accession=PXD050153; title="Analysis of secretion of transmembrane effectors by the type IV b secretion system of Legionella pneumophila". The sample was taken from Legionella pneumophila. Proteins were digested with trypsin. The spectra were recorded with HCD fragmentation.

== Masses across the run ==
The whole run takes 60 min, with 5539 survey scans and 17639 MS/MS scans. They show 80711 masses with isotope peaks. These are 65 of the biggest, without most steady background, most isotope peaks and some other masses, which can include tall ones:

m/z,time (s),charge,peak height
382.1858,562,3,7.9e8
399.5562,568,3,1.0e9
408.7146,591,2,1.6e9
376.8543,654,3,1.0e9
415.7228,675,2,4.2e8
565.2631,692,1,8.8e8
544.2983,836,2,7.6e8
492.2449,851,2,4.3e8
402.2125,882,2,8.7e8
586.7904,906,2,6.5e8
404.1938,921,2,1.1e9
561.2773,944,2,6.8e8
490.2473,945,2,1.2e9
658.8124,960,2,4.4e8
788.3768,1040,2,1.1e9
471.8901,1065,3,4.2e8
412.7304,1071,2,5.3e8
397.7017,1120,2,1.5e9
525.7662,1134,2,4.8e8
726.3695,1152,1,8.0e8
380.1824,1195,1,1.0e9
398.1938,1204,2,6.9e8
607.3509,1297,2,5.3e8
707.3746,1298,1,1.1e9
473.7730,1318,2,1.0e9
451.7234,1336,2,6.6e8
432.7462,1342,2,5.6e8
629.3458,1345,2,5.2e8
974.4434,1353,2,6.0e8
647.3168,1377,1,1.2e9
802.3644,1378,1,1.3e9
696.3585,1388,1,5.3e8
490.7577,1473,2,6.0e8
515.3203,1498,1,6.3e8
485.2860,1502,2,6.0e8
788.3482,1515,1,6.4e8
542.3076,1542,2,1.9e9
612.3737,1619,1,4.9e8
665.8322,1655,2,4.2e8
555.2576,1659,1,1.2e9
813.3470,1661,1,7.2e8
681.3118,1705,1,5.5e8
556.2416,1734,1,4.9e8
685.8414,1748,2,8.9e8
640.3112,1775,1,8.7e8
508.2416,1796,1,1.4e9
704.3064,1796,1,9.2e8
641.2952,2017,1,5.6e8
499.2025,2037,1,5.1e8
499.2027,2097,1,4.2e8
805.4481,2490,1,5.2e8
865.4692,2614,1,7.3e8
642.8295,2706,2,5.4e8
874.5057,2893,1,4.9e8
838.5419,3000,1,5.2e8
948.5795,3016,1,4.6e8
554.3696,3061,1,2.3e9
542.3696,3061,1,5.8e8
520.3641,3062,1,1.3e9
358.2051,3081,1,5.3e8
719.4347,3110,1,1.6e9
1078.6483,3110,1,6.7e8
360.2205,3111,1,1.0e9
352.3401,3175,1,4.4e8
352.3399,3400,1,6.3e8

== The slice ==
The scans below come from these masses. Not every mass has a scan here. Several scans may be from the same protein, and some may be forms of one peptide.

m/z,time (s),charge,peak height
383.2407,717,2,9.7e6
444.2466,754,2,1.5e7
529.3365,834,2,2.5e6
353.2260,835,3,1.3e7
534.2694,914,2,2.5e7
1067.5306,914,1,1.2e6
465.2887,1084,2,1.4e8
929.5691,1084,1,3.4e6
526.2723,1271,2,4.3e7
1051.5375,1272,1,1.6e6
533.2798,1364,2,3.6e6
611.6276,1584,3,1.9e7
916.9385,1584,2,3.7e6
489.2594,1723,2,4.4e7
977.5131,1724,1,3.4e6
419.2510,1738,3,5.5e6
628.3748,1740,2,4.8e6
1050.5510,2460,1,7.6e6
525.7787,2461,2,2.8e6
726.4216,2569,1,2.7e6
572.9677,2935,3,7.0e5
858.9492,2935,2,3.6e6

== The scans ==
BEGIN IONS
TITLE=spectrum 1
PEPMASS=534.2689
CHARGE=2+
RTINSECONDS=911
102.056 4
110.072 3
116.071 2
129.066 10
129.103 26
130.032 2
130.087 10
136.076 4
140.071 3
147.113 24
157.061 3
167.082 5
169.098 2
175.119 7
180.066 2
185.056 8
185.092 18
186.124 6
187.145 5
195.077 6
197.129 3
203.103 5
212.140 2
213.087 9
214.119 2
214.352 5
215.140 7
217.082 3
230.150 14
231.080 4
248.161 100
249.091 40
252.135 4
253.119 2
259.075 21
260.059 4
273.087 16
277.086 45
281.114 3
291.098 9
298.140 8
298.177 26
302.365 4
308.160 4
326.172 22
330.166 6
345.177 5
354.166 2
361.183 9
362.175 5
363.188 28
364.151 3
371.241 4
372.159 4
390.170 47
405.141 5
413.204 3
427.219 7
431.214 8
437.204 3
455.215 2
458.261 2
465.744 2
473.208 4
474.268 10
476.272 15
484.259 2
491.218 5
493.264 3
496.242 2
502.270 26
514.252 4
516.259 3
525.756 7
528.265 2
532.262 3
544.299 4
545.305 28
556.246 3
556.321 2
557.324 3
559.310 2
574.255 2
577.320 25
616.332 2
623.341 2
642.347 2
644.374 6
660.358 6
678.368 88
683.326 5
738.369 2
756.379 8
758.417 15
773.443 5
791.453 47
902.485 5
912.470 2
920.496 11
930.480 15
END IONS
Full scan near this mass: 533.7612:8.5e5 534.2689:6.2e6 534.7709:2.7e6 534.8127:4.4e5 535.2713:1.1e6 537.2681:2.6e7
Top hit: M[Oxidation]EITTIDTK
Probability: 99%
Other possibilities: none in contention
From: Large ribosomal subunit protein uL4 (rplD, Q5ZYP2)
Explained peaks:
| m/z | ion |
|---|---|
| 102.056 | E immonium |
| 129.103 | y(1)-H2O |
| 130.087 | y(1)-NH3 |
| 147.113 | y(1) |
| 185.092 | internal-TT-H2O |
| 187.145 | internal-IT-CO |
| 197.129 | internal-IT-H2O |
| 203.103 | internal-TT |
| 213.087 | b(2)-CH4SO |
| 215.140 | internal-IT |
| 217.082 | internal-DT |
| 230.150 | y(2)-H2O |
| 248.161 | y(2) |
| 249.091 | a(2) |
| 259.075 | b(2)-H2O |
| 277.086 | b(2) |
| 326.172 | b(3)-CH4SO |
| 330.166 | internal-TID |
| 345.177 | y(3)-H2O |
| 362.175 | a(3) |
| 363.188 | y(3) |
| 372.159 | b(3)-H2O |
| 390.170 | b(3) |
| 427.219 | b(4)-CH4SO |
| 431.214 | internal-TTID |
| 458.261 | y(4)-H2O |
| 473.208 | b(4)-H2O |
| 476.272 | y(4) |
| 491.218 | b(4) |
| 502.270 | precursor-CH4SO 2+ |
| 525.756 | precursor-NH3 2+ |
| 528.265 | b(5)-CH4SO |
| 559.310 | y(5)-H2O |
| 574.255 | b(5)-H2O |
| 577.320 | y(5) |
| 660.358 | y(6)-H2O |
| 678.368 | y(6) |
| 756.379 | b(7)-CH4SO |
| 773.443 | y(7)-H2O |
| 791.453 | y(7) |
| 902.485 | y(8)-H2O |
| 920.496 | y(8) |

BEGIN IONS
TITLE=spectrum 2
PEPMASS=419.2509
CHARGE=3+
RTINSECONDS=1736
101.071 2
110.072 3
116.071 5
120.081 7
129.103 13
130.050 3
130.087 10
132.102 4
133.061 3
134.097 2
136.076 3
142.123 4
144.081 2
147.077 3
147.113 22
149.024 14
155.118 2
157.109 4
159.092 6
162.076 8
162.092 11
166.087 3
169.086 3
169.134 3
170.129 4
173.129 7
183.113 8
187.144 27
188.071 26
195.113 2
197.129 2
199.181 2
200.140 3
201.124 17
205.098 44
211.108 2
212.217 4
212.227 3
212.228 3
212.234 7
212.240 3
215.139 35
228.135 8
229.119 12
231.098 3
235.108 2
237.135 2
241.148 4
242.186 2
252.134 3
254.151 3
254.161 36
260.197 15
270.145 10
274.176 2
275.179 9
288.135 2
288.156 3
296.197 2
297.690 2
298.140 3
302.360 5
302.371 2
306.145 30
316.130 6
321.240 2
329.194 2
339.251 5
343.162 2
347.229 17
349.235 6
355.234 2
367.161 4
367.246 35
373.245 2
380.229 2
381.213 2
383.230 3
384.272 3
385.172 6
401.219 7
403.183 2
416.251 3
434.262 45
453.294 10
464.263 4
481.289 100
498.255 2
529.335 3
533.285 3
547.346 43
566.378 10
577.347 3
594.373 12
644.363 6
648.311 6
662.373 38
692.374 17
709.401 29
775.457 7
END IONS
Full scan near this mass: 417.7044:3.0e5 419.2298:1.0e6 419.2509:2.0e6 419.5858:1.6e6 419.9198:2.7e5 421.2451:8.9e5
Top hit: RPINLDLSSLK
Probability: 99%
Other possibilities: none in contention
From: Succinate dehydrogenase cytochrome b556 subunit (sdhC, Q5ZY45)
Explained peaks:
| m/z | ion |
|---|---|
| 129.103 | y(1)-H2O |
| 130.087 | y(1)-NH3 |
| 147.113 | y(1) |
| 173.129 | internal-LS-CO |
| 183.113 | internal-LS-H2O |
| 200.140 | internal-IN-CO |
| 201.124 | internal-LS |
| 228.135 | internal-IN |
| 229.119 | internal-LD |
| 237.135 | b(2)-NH3 |
| 241.148 | b(4) 2+ |
| 242.186 | y(2)-H2O |
| 254.161 | b(2) |
| 260.197 | y(2) |
| 270.145 | internal-LSS-H2O |
| 274.176 | y(5) 2+ |
| 288.156 | internal-LSS |
| 297.690 | b(5) 2+ |
| 339.251 | a(3) |
| 343.162 | internal-NLD |
| 347.229 | y(3) |
| 349.235 | b(3)-H2O |
| 367.246 | b(3) |
| 403.183 | internal-DLSS |
| 416.251 | y(4)-H2O |
| 434.262 | y(4) |
| 453.294 | a(4) |
| 464.263 | b(4)-NH3 |
| 481.289 | b(4) |
| 529.335 | y(5)-H2O |
| 547.346 | y(5) |
| 566.378 | a(5) |
| 577.347 | b(5)-NH3 |
| 594.373 | b(5) |
| 644.363 | y(6)-H2O |
| 662.373 | y(6) |
| 692.374 | b(6)-NH3 |
| 709.401 | b(6) |
| 775.457 | y(7) |

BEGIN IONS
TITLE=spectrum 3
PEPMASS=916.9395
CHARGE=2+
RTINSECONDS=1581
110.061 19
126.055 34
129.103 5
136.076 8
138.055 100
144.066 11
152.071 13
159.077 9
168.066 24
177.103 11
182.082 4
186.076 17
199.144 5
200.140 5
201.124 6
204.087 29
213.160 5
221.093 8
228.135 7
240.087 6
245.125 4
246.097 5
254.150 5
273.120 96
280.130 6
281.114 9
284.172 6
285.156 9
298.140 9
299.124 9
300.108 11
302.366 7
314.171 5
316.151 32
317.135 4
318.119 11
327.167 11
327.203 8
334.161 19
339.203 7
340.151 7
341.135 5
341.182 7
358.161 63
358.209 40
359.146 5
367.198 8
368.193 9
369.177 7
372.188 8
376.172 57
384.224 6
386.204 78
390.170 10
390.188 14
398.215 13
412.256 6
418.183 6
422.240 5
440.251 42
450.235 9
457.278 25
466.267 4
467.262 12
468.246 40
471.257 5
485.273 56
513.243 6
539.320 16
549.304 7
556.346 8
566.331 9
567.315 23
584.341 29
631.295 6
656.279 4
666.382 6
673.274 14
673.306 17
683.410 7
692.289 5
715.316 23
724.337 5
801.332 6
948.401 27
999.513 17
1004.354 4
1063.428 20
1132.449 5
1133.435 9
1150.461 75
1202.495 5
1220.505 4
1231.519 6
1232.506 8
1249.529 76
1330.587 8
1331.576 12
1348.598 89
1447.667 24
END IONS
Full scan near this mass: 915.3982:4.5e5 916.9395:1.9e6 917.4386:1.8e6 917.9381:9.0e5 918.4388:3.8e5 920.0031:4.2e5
Top hit: TGNLVVVSDFQC[Carbamidomethyl]DNHK
Probability: 99%
Other possibilities: none in contention
From: Large ribosomal subunit protein uL4 (rplD, Q5ZYP2)
Explained peaks:
| m/z | ion |
|---|---|
| 129.103 | y(1)-H2O |
| 159.077 | b(2) |
| 199.144 | internal-VV |
| 200.140 | internal-NL-CO |
| 213.160 | internal-LV |
| 228.135 | internal-NL |
| 245.125 | a(3) |
| 273.120 | b(3) |
| 284.172 | y(2) |
| 285.156 | internal-GNL |
| 327.203 | internal-NLV |
| 358.209 | a(4) |
| 368.193 | b(4)-H2O |
| 369.177 | b(4)-NH3 |
| 384.224 | internal-GNLV |
| 386.204 | b(4) |
| 398.215 | y(3) |
| 457.278 | a(5) |
| 467.262 | b(5)-H2O |
| 468.246 | b(5)-NH3 |
| 485.273 | b(5) |
| 513.243 | y(4) |
| 556.346 | a(6) |
| 566.331 | b(6)-H2O |
| 567.315 | b(6)-NH3 |
| 584.341 | b(6) |
| 666.382 | b(7)-NH3 |
| 673.274 | y(5) |
| 683.410 | b(7) |
| 724.337 | y(12) 2+ |
| 801.332 | y(6) |
| 948.401 | y(7) |
| 1063.428 | y(8) |
| 1132.449 | y(9)-H2O |
| 1133.435 | y(9)-NH3 |
| 1150.461 | y(9) |
| 1231.519 | y(10)-H2O |
| 1232.506 | y(10)-NH3 |
| 1249.529 | y(10) |
| 1330.587 | y(11)-H2O |
| 1331.576 | y(11)-NH3 |
| 1348.598 | y(11) |
| 1447.667 | y(12) |

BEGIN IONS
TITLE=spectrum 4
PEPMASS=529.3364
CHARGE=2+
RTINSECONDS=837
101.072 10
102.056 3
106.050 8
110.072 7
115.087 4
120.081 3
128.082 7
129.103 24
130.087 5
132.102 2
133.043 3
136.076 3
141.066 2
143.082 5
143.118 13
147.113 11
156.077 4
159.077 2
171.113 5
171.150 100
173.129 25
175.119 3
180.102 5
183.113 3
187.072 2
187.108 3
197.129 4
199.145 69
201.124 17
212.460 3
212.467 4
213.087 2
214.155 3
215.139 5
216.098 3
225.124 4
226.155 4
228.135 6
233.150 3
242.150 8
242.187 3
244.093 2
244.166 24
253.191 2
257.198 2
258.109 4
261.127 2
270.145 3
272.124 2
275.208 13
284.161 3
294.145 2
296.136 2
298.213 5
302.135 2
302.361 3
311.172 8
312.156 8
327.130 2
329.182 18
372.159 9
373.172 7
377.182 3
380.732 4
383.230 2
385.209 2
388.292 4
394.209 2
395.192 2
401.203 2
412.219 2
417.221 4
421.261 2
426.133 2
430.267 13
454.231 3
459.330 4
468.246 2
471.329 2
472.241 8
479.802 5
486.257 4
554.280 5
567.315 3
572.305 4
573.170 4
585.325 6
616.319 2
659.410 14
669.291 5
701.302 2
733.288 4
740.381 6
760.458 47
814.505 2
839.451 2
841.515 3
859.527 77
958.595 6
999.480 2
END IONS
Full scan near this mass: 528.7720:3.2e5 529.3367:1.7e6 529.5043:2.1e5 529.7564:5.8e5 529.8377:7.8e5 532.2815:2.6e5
Top hit: VVVTEAAIKK
Probability: 99%
Other possibilities: none in contention
From: Large ribosomal subunit protein uL4 (rplD, Q5ZYP2)
Explained peaks:
| m/z | ion |
|---|---|
| 102.056 | E immonium |
| 115.087 | internal-AA-CO |
| 129.103 | y(1)-H2O |
| 130.087 | y(1)-NH3 |
| 143.082 | internal-AA |
| 147.113 | y(1) |
| 171.150 | a(2) |
| 173.129 | internal-VT-CO |
| 183.113 | internal-VT-H2O |
| 199.145 | b(2) |
| 201.124 | internal-VT |
| 242.187 | internal-IK |
| 257.198 | y(2)-H2O |
| 272.124 | internal-EAA |
| 275.208 | y(2) |
| 298.213 | b(3) |
| 302.135 | internal-TEA |
| 373.172 | internal-TEAA |
| 380.732 | y(7) 2+ |
| 385.209 | internal-EAAI |
| 388.292 | y(3) |
| 401.203 | internal-VTEA |
| 421.261 | y(8)-H2O 2+ |
| 430.267 | y(8) 2+ |
| 459.330 | y(4) |
| 479.802 | y(9) 2+ |
| 659.410 | y(6) |
| 760.458 | y(7) |
| 841.515 | y(8)-H2O |
| 859.527 | y(8) |
| 958.595 | y(9) |

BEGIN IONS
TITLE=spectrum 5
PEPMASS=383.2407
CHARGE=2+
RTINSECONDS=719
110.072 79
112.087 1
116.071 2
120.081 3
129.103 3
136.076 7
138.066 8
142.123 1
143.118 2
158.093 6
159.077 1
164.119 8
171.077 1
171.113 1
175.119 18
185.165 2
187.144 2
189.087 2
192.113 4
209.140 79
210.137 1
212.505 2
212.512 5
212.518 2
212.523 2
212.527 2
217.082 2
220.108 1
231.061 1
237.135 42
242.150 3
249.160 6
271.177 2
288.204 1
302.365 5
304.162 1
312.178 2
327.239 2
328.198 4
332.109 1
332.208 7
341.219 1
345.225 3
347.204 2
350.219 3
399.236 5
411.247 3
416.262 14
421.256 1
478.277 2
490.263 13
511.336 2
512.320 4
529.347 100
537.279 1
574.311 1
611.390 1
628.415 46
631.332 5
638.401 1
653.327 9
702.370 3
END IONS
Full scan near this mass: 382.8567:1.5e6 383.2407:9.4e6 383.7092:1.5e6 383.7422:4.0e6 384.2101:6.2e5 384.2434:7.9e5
Top hit: HVIAGIR
Probability: 99%
Other possibilities: none in contention
From: Succinate dehydrogenase cytochrome b556 subunit (sdhC, Q5ZY45)
Explained peaks:
| m/z | ion |
|---|---|
| 110.072 | H immonium |
| 112.087 | R-NH3 immonium |
| 143.118 | internal-GI-CO |
| 158.093 | y(1)-NH3 |
| 171.113 | internal-GI |
| 175.119 | y(1) |
| 209.140 | a(2) |
| 237.135 | b(2) |
| 242.150 | internal-IAG |
| 271.177 | y(2)-NH3 |
| 288.204 | y(2) |
| 328.198 | y(3)-NH3 |
| 332.208 | b(3)-H2O |
| 341.219 | internal-VIAG |
| 345.225 | y(3) |
| 350.219 | b(3) |
| 399.236 | y(4)-NH3 |
| 416.262 | y(4) |
| 421.256 | b(4) |
| 478.277 | b(5) |
| 512.320 | y(5)-NH3 |
| 529.347 | y(5) |
| 611.390 | y(6)-NH3 |
| 628.415 | y(6) |

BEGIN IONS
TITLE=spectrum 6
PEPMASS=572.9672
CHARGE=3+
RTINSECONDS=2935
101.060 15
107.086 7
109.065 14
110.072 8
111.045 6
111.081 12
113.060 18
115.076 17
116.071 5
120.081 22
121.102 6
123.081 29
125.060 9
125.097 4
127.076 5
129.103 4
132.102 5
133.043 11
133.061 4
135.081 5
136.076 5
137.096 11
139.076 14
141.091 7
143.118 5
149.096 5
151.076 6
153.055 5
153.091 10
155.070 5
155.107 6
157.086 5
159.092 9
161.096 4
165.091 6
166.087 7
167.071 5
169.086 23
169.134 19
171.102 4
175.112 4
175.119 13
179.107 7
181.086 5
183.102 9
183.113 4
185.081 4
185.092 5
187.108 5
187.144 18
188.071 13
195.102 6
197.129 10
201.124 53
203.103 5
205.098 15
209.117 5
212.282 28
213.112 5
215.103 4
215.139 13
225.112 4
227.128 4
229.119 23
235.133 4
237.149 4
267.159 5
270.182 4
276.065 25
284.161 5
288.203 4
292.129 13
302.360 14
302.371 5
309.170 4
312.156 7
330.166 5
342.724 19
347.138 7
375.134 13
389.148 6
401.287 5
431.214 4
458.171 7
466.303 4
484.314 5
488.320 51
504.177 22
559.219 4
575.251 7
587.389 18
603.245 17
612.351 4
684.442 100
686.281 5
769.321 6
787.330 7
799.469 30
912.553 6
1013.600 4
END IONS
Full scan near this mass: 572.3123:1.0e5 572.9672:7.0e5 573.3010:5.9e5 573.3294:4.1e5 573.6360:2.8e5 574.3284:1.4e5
Top hit: DIC[Carbamidomethyl]DVTTIDPVSLLR
Probability: 99%
Other possibilities: none in contention
From: Large ribosomal subunit protein uL4 (rplD, Q5ZYP2)
Explained peaks:
| m/z | ion |
|---|---|
| 133.043 | C(cam) immonium |
| 175.119 | y(1) |
| 201.124 | a(2) |
| 229.119 | b(2) |
| 284.161 | internal-PVS |
| 288.203 | y(2) |
| 312.156 | internal-DPV |
| 330.166 | internal-TID |
| 342.724 | y(6) 2+ |
| 375.134 | internal-C[Carbamidomethyl]DV |
| 389.148 | b(3) |
| 401.287 | y(3) |
| 431.214 | internal-TTID |
| 488.320 | y(4) |
| 504.177 | b(4) |
| 575.251 | a(5) |
| 587.389 | y(5) |
| 603.245 | b(5) |
| 684.442 | y(6) |
| 686.281 | b(6)-H2O |
| 787.330 | b(7)-H2O |
| 799.469 | y(7) |
| 912.553 | y(8) |
| 1013.600 | y(9) |

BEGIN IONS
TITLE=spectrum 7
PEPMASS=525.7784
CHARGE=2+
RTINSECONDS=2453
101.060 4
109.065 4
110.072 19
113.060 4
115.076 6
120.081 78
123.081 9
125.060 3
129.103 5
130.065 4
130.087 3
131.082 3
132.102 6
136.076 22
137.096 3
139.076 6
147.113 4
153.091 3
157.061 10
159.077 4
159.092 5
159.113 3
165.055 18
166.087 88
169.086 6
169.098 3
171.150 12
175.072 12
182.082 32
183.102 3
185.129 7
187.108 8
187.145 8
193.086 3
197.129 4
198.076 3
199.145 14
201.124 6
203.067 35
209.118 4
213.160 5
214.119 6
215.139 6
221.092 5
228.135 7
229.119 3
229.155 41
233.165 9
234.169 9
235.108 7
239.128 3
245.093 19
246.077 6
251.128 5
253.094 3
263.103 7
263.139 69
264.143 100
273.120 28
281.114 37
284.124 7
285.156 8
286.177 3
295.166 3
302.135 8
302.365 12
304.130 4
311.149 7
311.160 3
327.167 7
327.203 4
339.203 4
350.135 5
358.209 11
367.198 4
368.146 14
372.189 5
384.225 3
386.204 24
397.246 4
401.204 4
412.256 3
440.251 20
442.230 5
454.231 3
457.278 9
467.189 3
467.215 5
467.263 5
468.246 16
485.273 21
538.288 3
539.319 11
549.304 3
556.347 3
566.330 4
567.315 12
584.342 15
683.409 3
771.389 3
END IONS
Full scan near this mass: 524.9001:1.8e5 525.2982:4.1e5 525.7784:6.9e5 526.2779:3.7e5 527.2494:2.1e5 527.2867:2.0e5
Relative to scan 3, this peptide measures about 782.32 Da lighter. Recurring here: that scan's b(2), b(3), b(4), b(5), b(6) and b(7). Shifted by that mass: scan 3's y(8) to 281.114 (y(2) here), y(9) to 368.146 (y(3) here), y(10) to 467.215 (y(4) here).
Top hit: TGNLVVVSDF
Probability: 99%
Other possibilities: none in contention
From: Large ribosomal subunit protein uL4 (rplD, Q5ZYP2)
Explained peaks:
| m/z | ion |
|---|---|
| 120.081 | F immonium |
| 131.082 | a(2) |
| 159.077 | b(2) |
| 166.087 | y(1) |
| 263.103 | y(2)-H2O |
| 273.120 | b(3) |
| 281.114 | y(2) |
| 284.124 | internal-VSD-H2O |
| 285.156 | internal-GNL |
| 286.177 | internal-VVS |
| 302.135 | internal-VSD |
| 327.203 | internal-NLV |
| 350.135 | y(3)-H2O |
| 358.209 | a(4) |
| 368.146 | y(3) |
| 384.225 | internal-GNLV |
| 386.204 | b(4) |
| 401.204 | internal-VVSD |
| 457.278 | a(5) |
| 467.215 | y(4) |
| 467.263 | b(5)-H2O |
| 468.246 | b(5)-NH3 |
| 485.273 | b(5) |
| 556.347 | a(6) |
| 566.330 | b(6)-H2O |
| 567.315 | b(6)-NH3 |
| 584.342 | b(6) |
| 683.409 | b(7) |

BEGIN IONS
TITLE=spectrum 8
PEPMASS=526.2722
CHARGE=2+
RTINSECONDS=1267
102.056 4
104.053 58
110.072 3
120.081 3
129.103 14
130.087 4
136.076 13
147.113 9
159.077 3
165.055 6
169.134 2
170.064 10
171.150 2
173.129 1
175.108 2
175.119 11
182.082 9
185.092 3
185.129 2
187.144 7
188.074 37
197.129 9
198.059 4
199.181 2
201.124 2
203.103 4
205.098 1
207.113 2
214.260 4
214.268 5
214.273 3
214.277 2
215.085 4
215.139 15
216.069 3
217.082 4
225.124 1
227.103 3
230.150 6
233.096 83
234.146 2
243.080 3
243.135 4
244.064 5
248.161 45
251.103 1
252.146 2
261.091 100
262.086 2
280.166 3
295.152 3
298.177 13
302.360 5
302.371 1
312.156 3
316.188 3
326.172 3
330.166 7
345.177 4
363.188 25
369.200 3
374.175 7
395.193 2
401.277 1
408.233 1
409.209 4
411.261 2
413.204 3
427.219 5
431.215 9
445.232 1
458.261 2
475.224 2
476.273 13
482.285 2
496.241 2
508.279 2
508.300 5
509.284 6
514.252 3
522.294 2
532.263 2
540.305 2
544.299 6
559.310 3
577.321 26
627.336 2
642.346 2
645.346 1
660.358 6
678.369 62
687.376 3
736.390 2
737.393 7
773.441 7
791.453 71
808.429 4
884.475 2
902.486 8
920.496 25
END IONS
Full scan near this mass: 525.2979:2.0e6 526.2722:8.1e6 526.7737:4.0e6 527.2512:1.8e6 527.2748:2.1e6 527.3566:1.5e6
Relative to scan 1, the neutral mass is about 15.99 Da lighter. Shared peaks include that scan's y(1), y(2), y(3), y(4), y(5), y(6), y(7) and y(8). Moved by the same mass: scan 1's b(2) to 261.091, b(3) to 374.175, b(4) to 475.224.
Top hit: MEITTIDTK
Probability: 99%
Other possibilities: none in contention
From: Large ribosomal subunit protein uL4 (rplD, Q5ZYP2)
Explained peaks:
| m/z | ion |
|---|---|
| 102.056 | E immonium |
| 104.053 | M immonium |
| 129.103 | y(1)-H2O |
| 130.087 | y(1)-NH3 |
| 147.113 | y(1) |
| 175.108 | internal-TT-CO |
| 185.092 | internal-TT-H2O |
| 187.144 | internal-IT-CO |
| 197.129 | internal-IT-H2O |
| 203.103 | internal-TT |
| 215.139 | internal-IT |
| 217.082 | internal-DT |
| 225.124 | internal-EI-H2O |
| 230.150 | y(2)-H2O |
| 233.096 | a(2) |
| 243.080 | b(2)-H2O |
| 243.135 | internal-EI |
| 248.161 | y(2) |
| 261.091 | b(2) |
| 298.177 | internal-ITT-H2O |
| 312.156 | internal-TID-H2O |
| 316.188 | internal-ITT |
| 330.166 | internal-TID |
| 345.177 | y(3)-H2O |
| 363.188 | y(3) |
| 374.175 | b(3) |
| 431.215 | internal-TTID |
| 445.232 | internal-EITT |
| 458.261 | y(4)-H2O |
| 475.224 | b(4) |
| 476.273 | y(4) |
| 559.310 | y(5)-H2O |
| 577.321 | y(5) |
| 660.358 | y(6)-H2O |
| 678.369 | y(6) |
| 773.441 | y(7)-H2O |
| 791.453 | y(7) |
| 902.486 | y(8)-H2O |
| 920.496 | y(8) |

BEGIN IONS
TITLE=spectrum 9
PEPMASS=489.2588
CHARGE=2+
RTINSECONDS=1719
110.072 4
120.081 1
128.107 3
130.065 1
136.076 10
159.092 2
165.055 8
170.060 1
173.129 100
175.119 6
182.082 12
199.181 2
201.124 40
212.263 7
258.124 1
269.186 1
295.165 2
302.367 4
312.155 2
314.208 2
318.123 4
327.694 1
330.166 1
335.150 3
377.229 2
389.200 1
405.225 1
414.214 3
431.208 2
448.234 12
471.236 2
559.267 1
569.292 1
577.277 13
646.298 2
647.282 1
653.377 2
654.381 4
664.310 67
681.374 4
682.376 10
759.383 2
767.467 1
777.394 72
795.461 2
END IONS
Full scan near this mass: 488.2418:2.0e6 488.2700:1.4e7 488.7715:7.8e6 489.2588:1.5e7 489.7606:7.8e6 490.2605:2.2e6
Top hit: SIISELC[Carbamidomethyl]R
Probability: 99%
Other possibilities: none in contention
From: Large ribosomal subunit protein uL4 (rplD, Q5ZYP2)
Explained peaks:
| m/z | ion |
|---|---|
| 173.129 | a(2) |
| 175.119 | y(1) |
| 201.124 | b(2) |
| 312.155 | internal-ISE-H2O |
| 314.208 | b(3) |
| 318.123 | y(2)-NH3 |
| 330.166 | internal-ISE |
| 335.150 | y(2) |
| 389.200 | y(6) 2+ |
| 431.208 | y(3)-NH3 |
| 448.234 | y(3) |
| 559.267 | y(4)-H2O |
| 577.277 | y(4) |
| 646.298 | y(5)-H2O |
| 647.282 | y(5)-NH3 |
| 664.310 | y(5) |
| 759.383 | y(6)-H2O |
| 777.394 | y(6) |

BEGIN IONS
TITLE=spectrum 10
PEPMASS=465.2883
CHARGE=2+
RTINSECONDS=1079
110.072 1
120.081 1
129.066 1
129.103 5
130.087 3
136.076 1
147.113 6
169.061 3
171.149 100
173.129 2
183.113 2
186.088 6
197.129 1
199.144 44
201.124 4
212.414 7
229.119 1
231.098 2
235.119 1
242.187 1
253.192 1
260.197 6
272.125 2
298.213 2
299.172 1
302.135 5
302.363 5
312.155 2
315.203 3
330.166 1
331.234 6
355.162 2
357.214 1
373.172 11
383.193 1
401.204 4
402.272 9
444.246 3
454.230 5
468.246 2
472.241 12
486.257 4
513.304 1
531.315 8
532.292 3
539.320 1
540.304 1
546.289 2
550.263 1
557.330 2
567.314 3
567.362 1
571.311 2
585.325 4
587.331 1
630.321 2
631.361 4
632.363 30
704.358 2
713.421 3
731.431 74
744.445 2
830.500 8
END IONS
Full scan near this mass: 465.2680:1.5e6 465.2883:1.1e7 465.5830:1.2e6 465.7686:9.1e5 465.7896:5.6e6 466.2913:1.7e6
Compared with scan 4, the neutral mass is about 128.10 Da lighter. Recurring here: scan 4's b(2), b(3) and y(1). Moved by the same mass: scan 4's y(3) to 260.197 (y(2) here), y(4) to 331.234 (y(3) here), y(6) to 531.315 (y(5) here), y(7) to 632.363 (y(6) here), y(8) to 731.431 (y(7) here).
Top hit: VVVTEAAIK
Probability: 99%
Other possibilities: none in contention
From: Large ribosomal subunit protein uL4 (rplD, Q5ZYP2)
Explained peaks:
| m/z | ion |
|---|---|
| 129.103 | y(1)-H2O |
| 130.087 | y(1)-NH3 |
| 147.113 | y(1) |
| 171.149 | a(2) |
| 173.129 | internal-VT-CO |
| 183.113 | internal-VT-H2O |
| 199.144 | b(2) |
| 201.124 | internal-VT |
| 231.098 | internal-TE |
| 242.187 | y(2)-H2O |
| 260.197 | y(2) |
| 272.125 | internal-EAA |
| 298.213 | b(3) |
| 302.135 | internal-TEA |
| 312.155 | internal-VTE-H2O |
| 330.166 | internal-VTE |
| 331.234 | y(3) |
| 357.214 | y(7)-H2O 2+ |
| 373.172 | internal-TEAA |
| 401.204 | internal-VTEA |
| 402.272 | y(4) |
| 513.304 | y(5)-H2O |
| 531.315 | y(5) |
| 632.363 | y(6) |
| 713.421 | y(7)-H2O |
| 731.431 | y(7) |
| 830.500 | y(8) |

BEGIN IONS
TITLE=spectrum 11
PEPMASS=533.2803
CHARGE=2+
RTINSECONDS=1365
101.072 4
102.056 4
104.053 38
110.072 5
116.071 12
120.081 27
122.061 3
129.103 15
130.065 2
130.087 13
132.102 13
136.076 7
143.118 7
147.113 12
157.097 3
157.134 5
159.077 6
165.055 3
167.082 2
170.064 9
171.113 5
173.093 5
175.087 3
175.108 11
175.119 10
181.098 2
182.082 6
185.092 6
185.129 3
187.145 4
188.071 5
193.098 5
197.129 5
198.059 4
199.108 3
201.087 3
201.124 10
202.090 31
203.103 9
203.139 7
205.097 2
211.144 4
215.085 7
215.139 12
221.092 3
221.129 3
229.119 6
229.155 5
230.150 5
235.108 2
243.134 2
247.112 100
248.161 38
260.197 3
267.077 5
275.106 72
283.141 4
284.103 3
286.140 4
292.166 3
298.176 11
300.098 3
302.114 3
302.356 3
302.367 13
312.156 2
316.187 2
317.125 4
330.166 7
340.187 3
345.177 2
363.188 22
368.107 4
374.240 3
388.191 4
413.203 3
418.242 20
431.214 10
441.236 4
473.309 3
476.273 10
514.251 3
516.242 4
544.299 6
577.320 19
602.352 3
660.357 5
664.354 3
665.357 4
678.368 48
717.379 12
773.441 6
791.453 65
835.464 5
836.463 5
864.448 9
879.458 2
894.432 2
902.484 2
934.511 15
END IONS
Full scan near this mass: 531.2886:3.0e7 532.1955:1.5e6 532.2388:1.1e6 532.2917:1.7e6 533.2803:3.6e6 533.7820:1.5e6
Against scan 8, the neutral mass is about 14.02 Da heavier. The peaks in common include that scan's y(1), y(2), y(3), y(4), y(5), y(6) and y(7). Moved by the same mass: scan 8's b(2) to 275.106, b(3) to 388.191, y(8) to 934.511.
Top hit: ME[Methyl]ITTIDTK
Probability: 90%
Other possibilities: none in contention
From: Large ribosomal subunit protein uL4 (rplD, Q5ZYP2)
Explained peaks:
| m/z | ion |
|---|---|
| 104.053 | M immonium |
| 129.103 | y(1)-H2O |
| 130.087 | y(1)-NH3 |
| 147.113 | y(1) |
| 175.108 | internal-TT-CO |
| 185.092 | internal-TT-H2O |
| 187.145 | internal-IT-CO |
| 197.129 | internal-IT-H2O |
| 201.124 | internal-ID-CO |
| 203.103 | internal-TT |
| 215.139 | internal-IT |
| 229.119 | internal-ID |
| 230.150 | y(2)-H2O |
| 247.112 | a(2) |
| 248.161 | y(2) |
| 275.106 | b(2) |
| 298.176 | internal-ITT-H2O |
| 312.156 | internal-TID-H2O |
| 316.187 | internal-ITT |
| 330.166 | internal-TID |
| 345.177 | y(3)-H2O |
| 363.188 | y(3) |
| 388.191 | b(3) |
| 431.214 | internal-TTID |
| 476.273 | y(4) |
| 577.320 | y(5) |
| 660.357 | y(6)-H2O |
| 678.368 | y(6) |
| 773.441 | y(7)-H2O |
| 791.453 | y(7) |
| 934.511 | y(8) |

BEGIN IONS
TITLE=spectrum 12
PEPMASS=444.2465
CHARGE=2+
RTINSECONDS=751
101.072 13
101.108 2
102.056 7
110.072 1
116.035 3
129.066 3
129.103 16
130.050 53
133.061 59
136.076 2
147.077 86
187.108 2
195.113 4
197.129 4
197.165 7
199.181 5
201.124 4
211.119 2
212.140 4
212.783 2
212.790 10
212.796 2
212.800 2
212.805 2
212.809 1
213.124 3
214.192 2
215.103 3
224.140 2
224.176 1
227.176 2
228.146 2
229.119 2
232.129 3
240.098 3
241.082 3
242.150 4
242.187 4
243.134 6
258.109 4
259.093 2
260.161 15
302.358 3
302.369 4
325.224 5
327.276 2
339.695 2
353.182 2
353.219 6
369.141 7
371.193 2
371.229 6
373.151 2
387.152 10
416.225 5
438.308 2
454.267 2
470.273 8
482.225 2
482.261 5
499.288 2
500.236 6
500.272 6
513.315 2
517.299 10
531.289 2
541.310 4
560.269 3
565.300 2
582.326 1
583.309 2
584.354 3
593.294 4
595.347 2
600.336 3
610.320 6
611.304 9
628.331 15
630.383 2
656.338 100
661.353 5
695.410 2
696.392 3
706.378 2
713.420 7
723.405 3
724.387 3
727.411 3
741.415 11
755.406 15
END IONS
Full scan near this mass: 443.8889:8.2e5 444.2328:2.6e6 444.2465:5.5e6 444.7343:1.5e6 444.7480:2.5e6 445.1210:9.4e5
Top hit: KIEEQLQ
Probability: 98%
Other possibilities: none in contention
From: Large ribosomal subunit protein uL4 (rplD, Q5ZYP2)
Explained peaks:
| m/z | ion |
|---|---|
| 101.072 | Q immonium |
| 101.108 | a(1) |
| 102.056 | E immonium |
| 129.066 | y(1)-H2O |
| 130.050 | y(1)-NH3 |
| 147.077 | y(1) |
| 214.192 | a(2) |
| 224.176 | b(2)-H2O |
| 242.150 | y(2)-H2O |
| 242.187 | b(2) |
| 243.134 | y(2)-NH3 |
| 260.161 | y(2) |
| 353.219 | b(3)-H2O |
| 369.141 | internal-EEQ-H2O |
| 371.193 | y(3)-NH3 |
| 371.229 | b(3) |
| 387.152 | internal-EEQ |
| 482.261 | b(4)-H2O |
| 500.236 | y(4)-NH3 |
| 500.272 | b(4) |
| 600.336 | a(5) |
| 610.320 | b(5)-H2O |
| 611.304 | b(5)-NH3 |
| 628.331 | b(5) |
| 713.420 | a(6) |
| 723.405 | b(6)-H2O |
| 724.387 | b(6)-NH3 |
| 741.415 | b(6) |

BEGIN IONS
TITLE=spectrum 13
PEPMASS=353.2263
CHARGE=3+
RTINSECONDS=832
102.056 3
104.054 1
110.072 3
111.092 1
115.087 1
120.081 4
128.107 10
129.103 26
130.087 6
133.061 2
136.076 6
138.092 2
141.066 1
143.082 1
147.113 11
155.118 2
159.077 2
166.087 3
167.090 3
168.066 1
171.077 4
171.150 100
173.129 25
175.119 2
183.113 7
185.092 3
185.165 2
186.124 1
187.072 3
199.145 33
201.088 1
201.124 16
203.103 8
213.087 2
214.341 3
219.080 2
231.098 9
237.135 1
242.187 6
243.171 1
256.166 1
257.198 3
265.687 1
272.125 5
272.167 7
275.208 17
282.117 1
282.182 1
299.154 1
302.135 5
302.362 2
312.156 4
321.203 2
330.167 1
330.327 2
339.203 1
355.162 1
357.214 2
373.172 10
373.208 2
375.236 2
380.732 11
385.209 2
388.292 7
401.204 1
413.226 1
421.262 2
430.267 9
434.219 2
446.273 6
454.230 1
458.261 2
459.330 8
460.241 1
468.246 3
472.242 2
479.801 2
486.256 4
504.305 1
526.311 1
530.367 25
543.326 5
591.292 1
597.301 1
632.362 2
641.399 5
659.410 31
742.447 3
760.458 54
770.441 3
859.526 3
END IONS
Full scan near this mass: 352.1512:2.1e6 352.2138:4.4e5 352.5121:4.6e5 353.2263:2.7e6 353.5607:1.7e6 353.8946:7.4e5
Same neutral mass as scan 4, at another charge and at about the same time. Recurring here: scan 4's y(3), y(4), y(6), y(7), y(7) 2+, y(8), y(8) 2+ and y(9) 2+.
Top hit: VVVTEAAIKK
Probability: 99%
Other possibilities: none in contention
From: Large ribosomal subunit protein uL4 (rplD, Q5ZYP2)
Explained peaks:
| m/z | ion |
|---|---|
| 102.056 | E immonium |
| 115.087 | internal-AA-CO |
| 129.103 | y(1)-H2O |
| 130.087 | y(1)-NH3 |
| 143.082 | internal-AA |
| 147.113 | y(1) |
| 171.150 | a(2) |
| 173.129 | internal-VT-CO |
| 183.113 | internal-VT-H2O |
| 199.145 | b(2) |
| 201.088 | internal-EA |
| 201.124 | internal-VT |
| 203.103 | internal-TE-CO |
| 213.087 | internal-TE-H2O |
| 231.098 | internal-TE |
| 242.187 | internal-IK |
| 256.166 | internal-AAI |
| 257.198 | y(2)-H2O |
| 265.687 | y(5) 2+ |
| 272.125 | internal-EAA |
| 275.208 | y(2) |
| 302.135 | internal-TEA |
| 312.156 | internal-VTE-H2O |
| 321.203 | y(6)-H2O 2+ |
| 330.167 | internal-VTE |
| 373.172 | internal-TEAA |
| 380.732 | y(7) 2+ |
| 385.209 | internal-EAAI |
| 388.292 | y(3) |
| 401.204 | internal-VTEA |
| 421.262 | y(8)-H2O 2+ |
| 430.267 | y(8) 2+ |
| 459.330 | y(4) |
| 479.801 | y(9) 2+ |
| 530.367 | y(5) |
| 641.399 | y(6)-H2O |
| 659.410 | y(6) |
| 742.447 | y(7)-H2O |
| 760.458 | y(7) |
| 859.526 | y(8) |

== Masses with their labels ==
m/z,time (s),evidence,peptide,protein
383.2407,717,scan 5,HVIAGIR,sdhC
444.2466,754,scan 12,KIEEQLQ,rplD
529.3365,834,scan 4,VVVTEAAIKK,rplD
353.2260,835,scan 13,VVVTEAAIKK,rplD
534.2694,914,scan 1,M[Oxidation]EITTIDTK,rplD
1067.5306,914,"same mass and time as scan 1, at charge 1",M[Oxidation]EITTIDTK,rplD
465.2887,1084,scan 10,VVVTEAAIK,rplD
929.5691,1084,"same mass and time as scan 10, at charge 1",VVVTEAAIK,rplD
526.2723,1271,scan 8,MEITTIDTK,rplD
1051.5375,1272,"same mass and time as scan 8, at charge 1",MEITTIDTK,rplD
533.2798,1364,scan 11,ME[Methyl]ITTIDTK,rplD
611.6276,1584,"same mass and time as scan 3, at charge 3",TGNLVVVSDFQC[Carbamidomethyl]DNHK,rplD
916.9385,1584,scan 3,TGNLVVVSDFQC[Carbamidomethyl]DNHK,rplD
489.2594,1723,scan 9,SIISELC[Carbamidomethyl]R,rplD
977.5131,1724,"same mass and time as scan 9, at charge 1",SIISELC[Carbamidomethyl]R,rplD
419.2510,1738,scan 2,RPINLDLSSLK,sdhC
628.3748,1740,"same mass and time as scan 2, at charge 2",RPINLDLSSLK,sdhC
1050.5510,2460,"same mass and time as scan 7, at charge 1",TGNLVVVSDF,rplD
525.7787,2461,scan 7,TGNLVVVSDF,rplD
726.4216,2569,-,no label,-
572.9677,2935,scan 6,DIC[Carbamidomethyl]DVTTIDPVSLLR,rplD
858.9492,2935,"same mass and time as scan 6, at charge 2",DIC[Carbamidomethyl]DVTTIDPVSLLR,rplD

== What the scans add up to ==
- Scans 1, 3, 4, 6, 7, 8, 9, 10, 11, 12 and 13: 8 peptides of Large ribosomal subunit protein uL4 (rplD, Q5ZYP2). These scans cover residues 2-10, 108-131, 169-183 and 187-202 of its 202 residues.
- Scans 2 and 5: 2 peptides of Succinate dehydrogenase cytochrome b556 subunit (sdhC, Q5ZY45). These scans cover residues 11-21 and 86-92 of its 130 residues.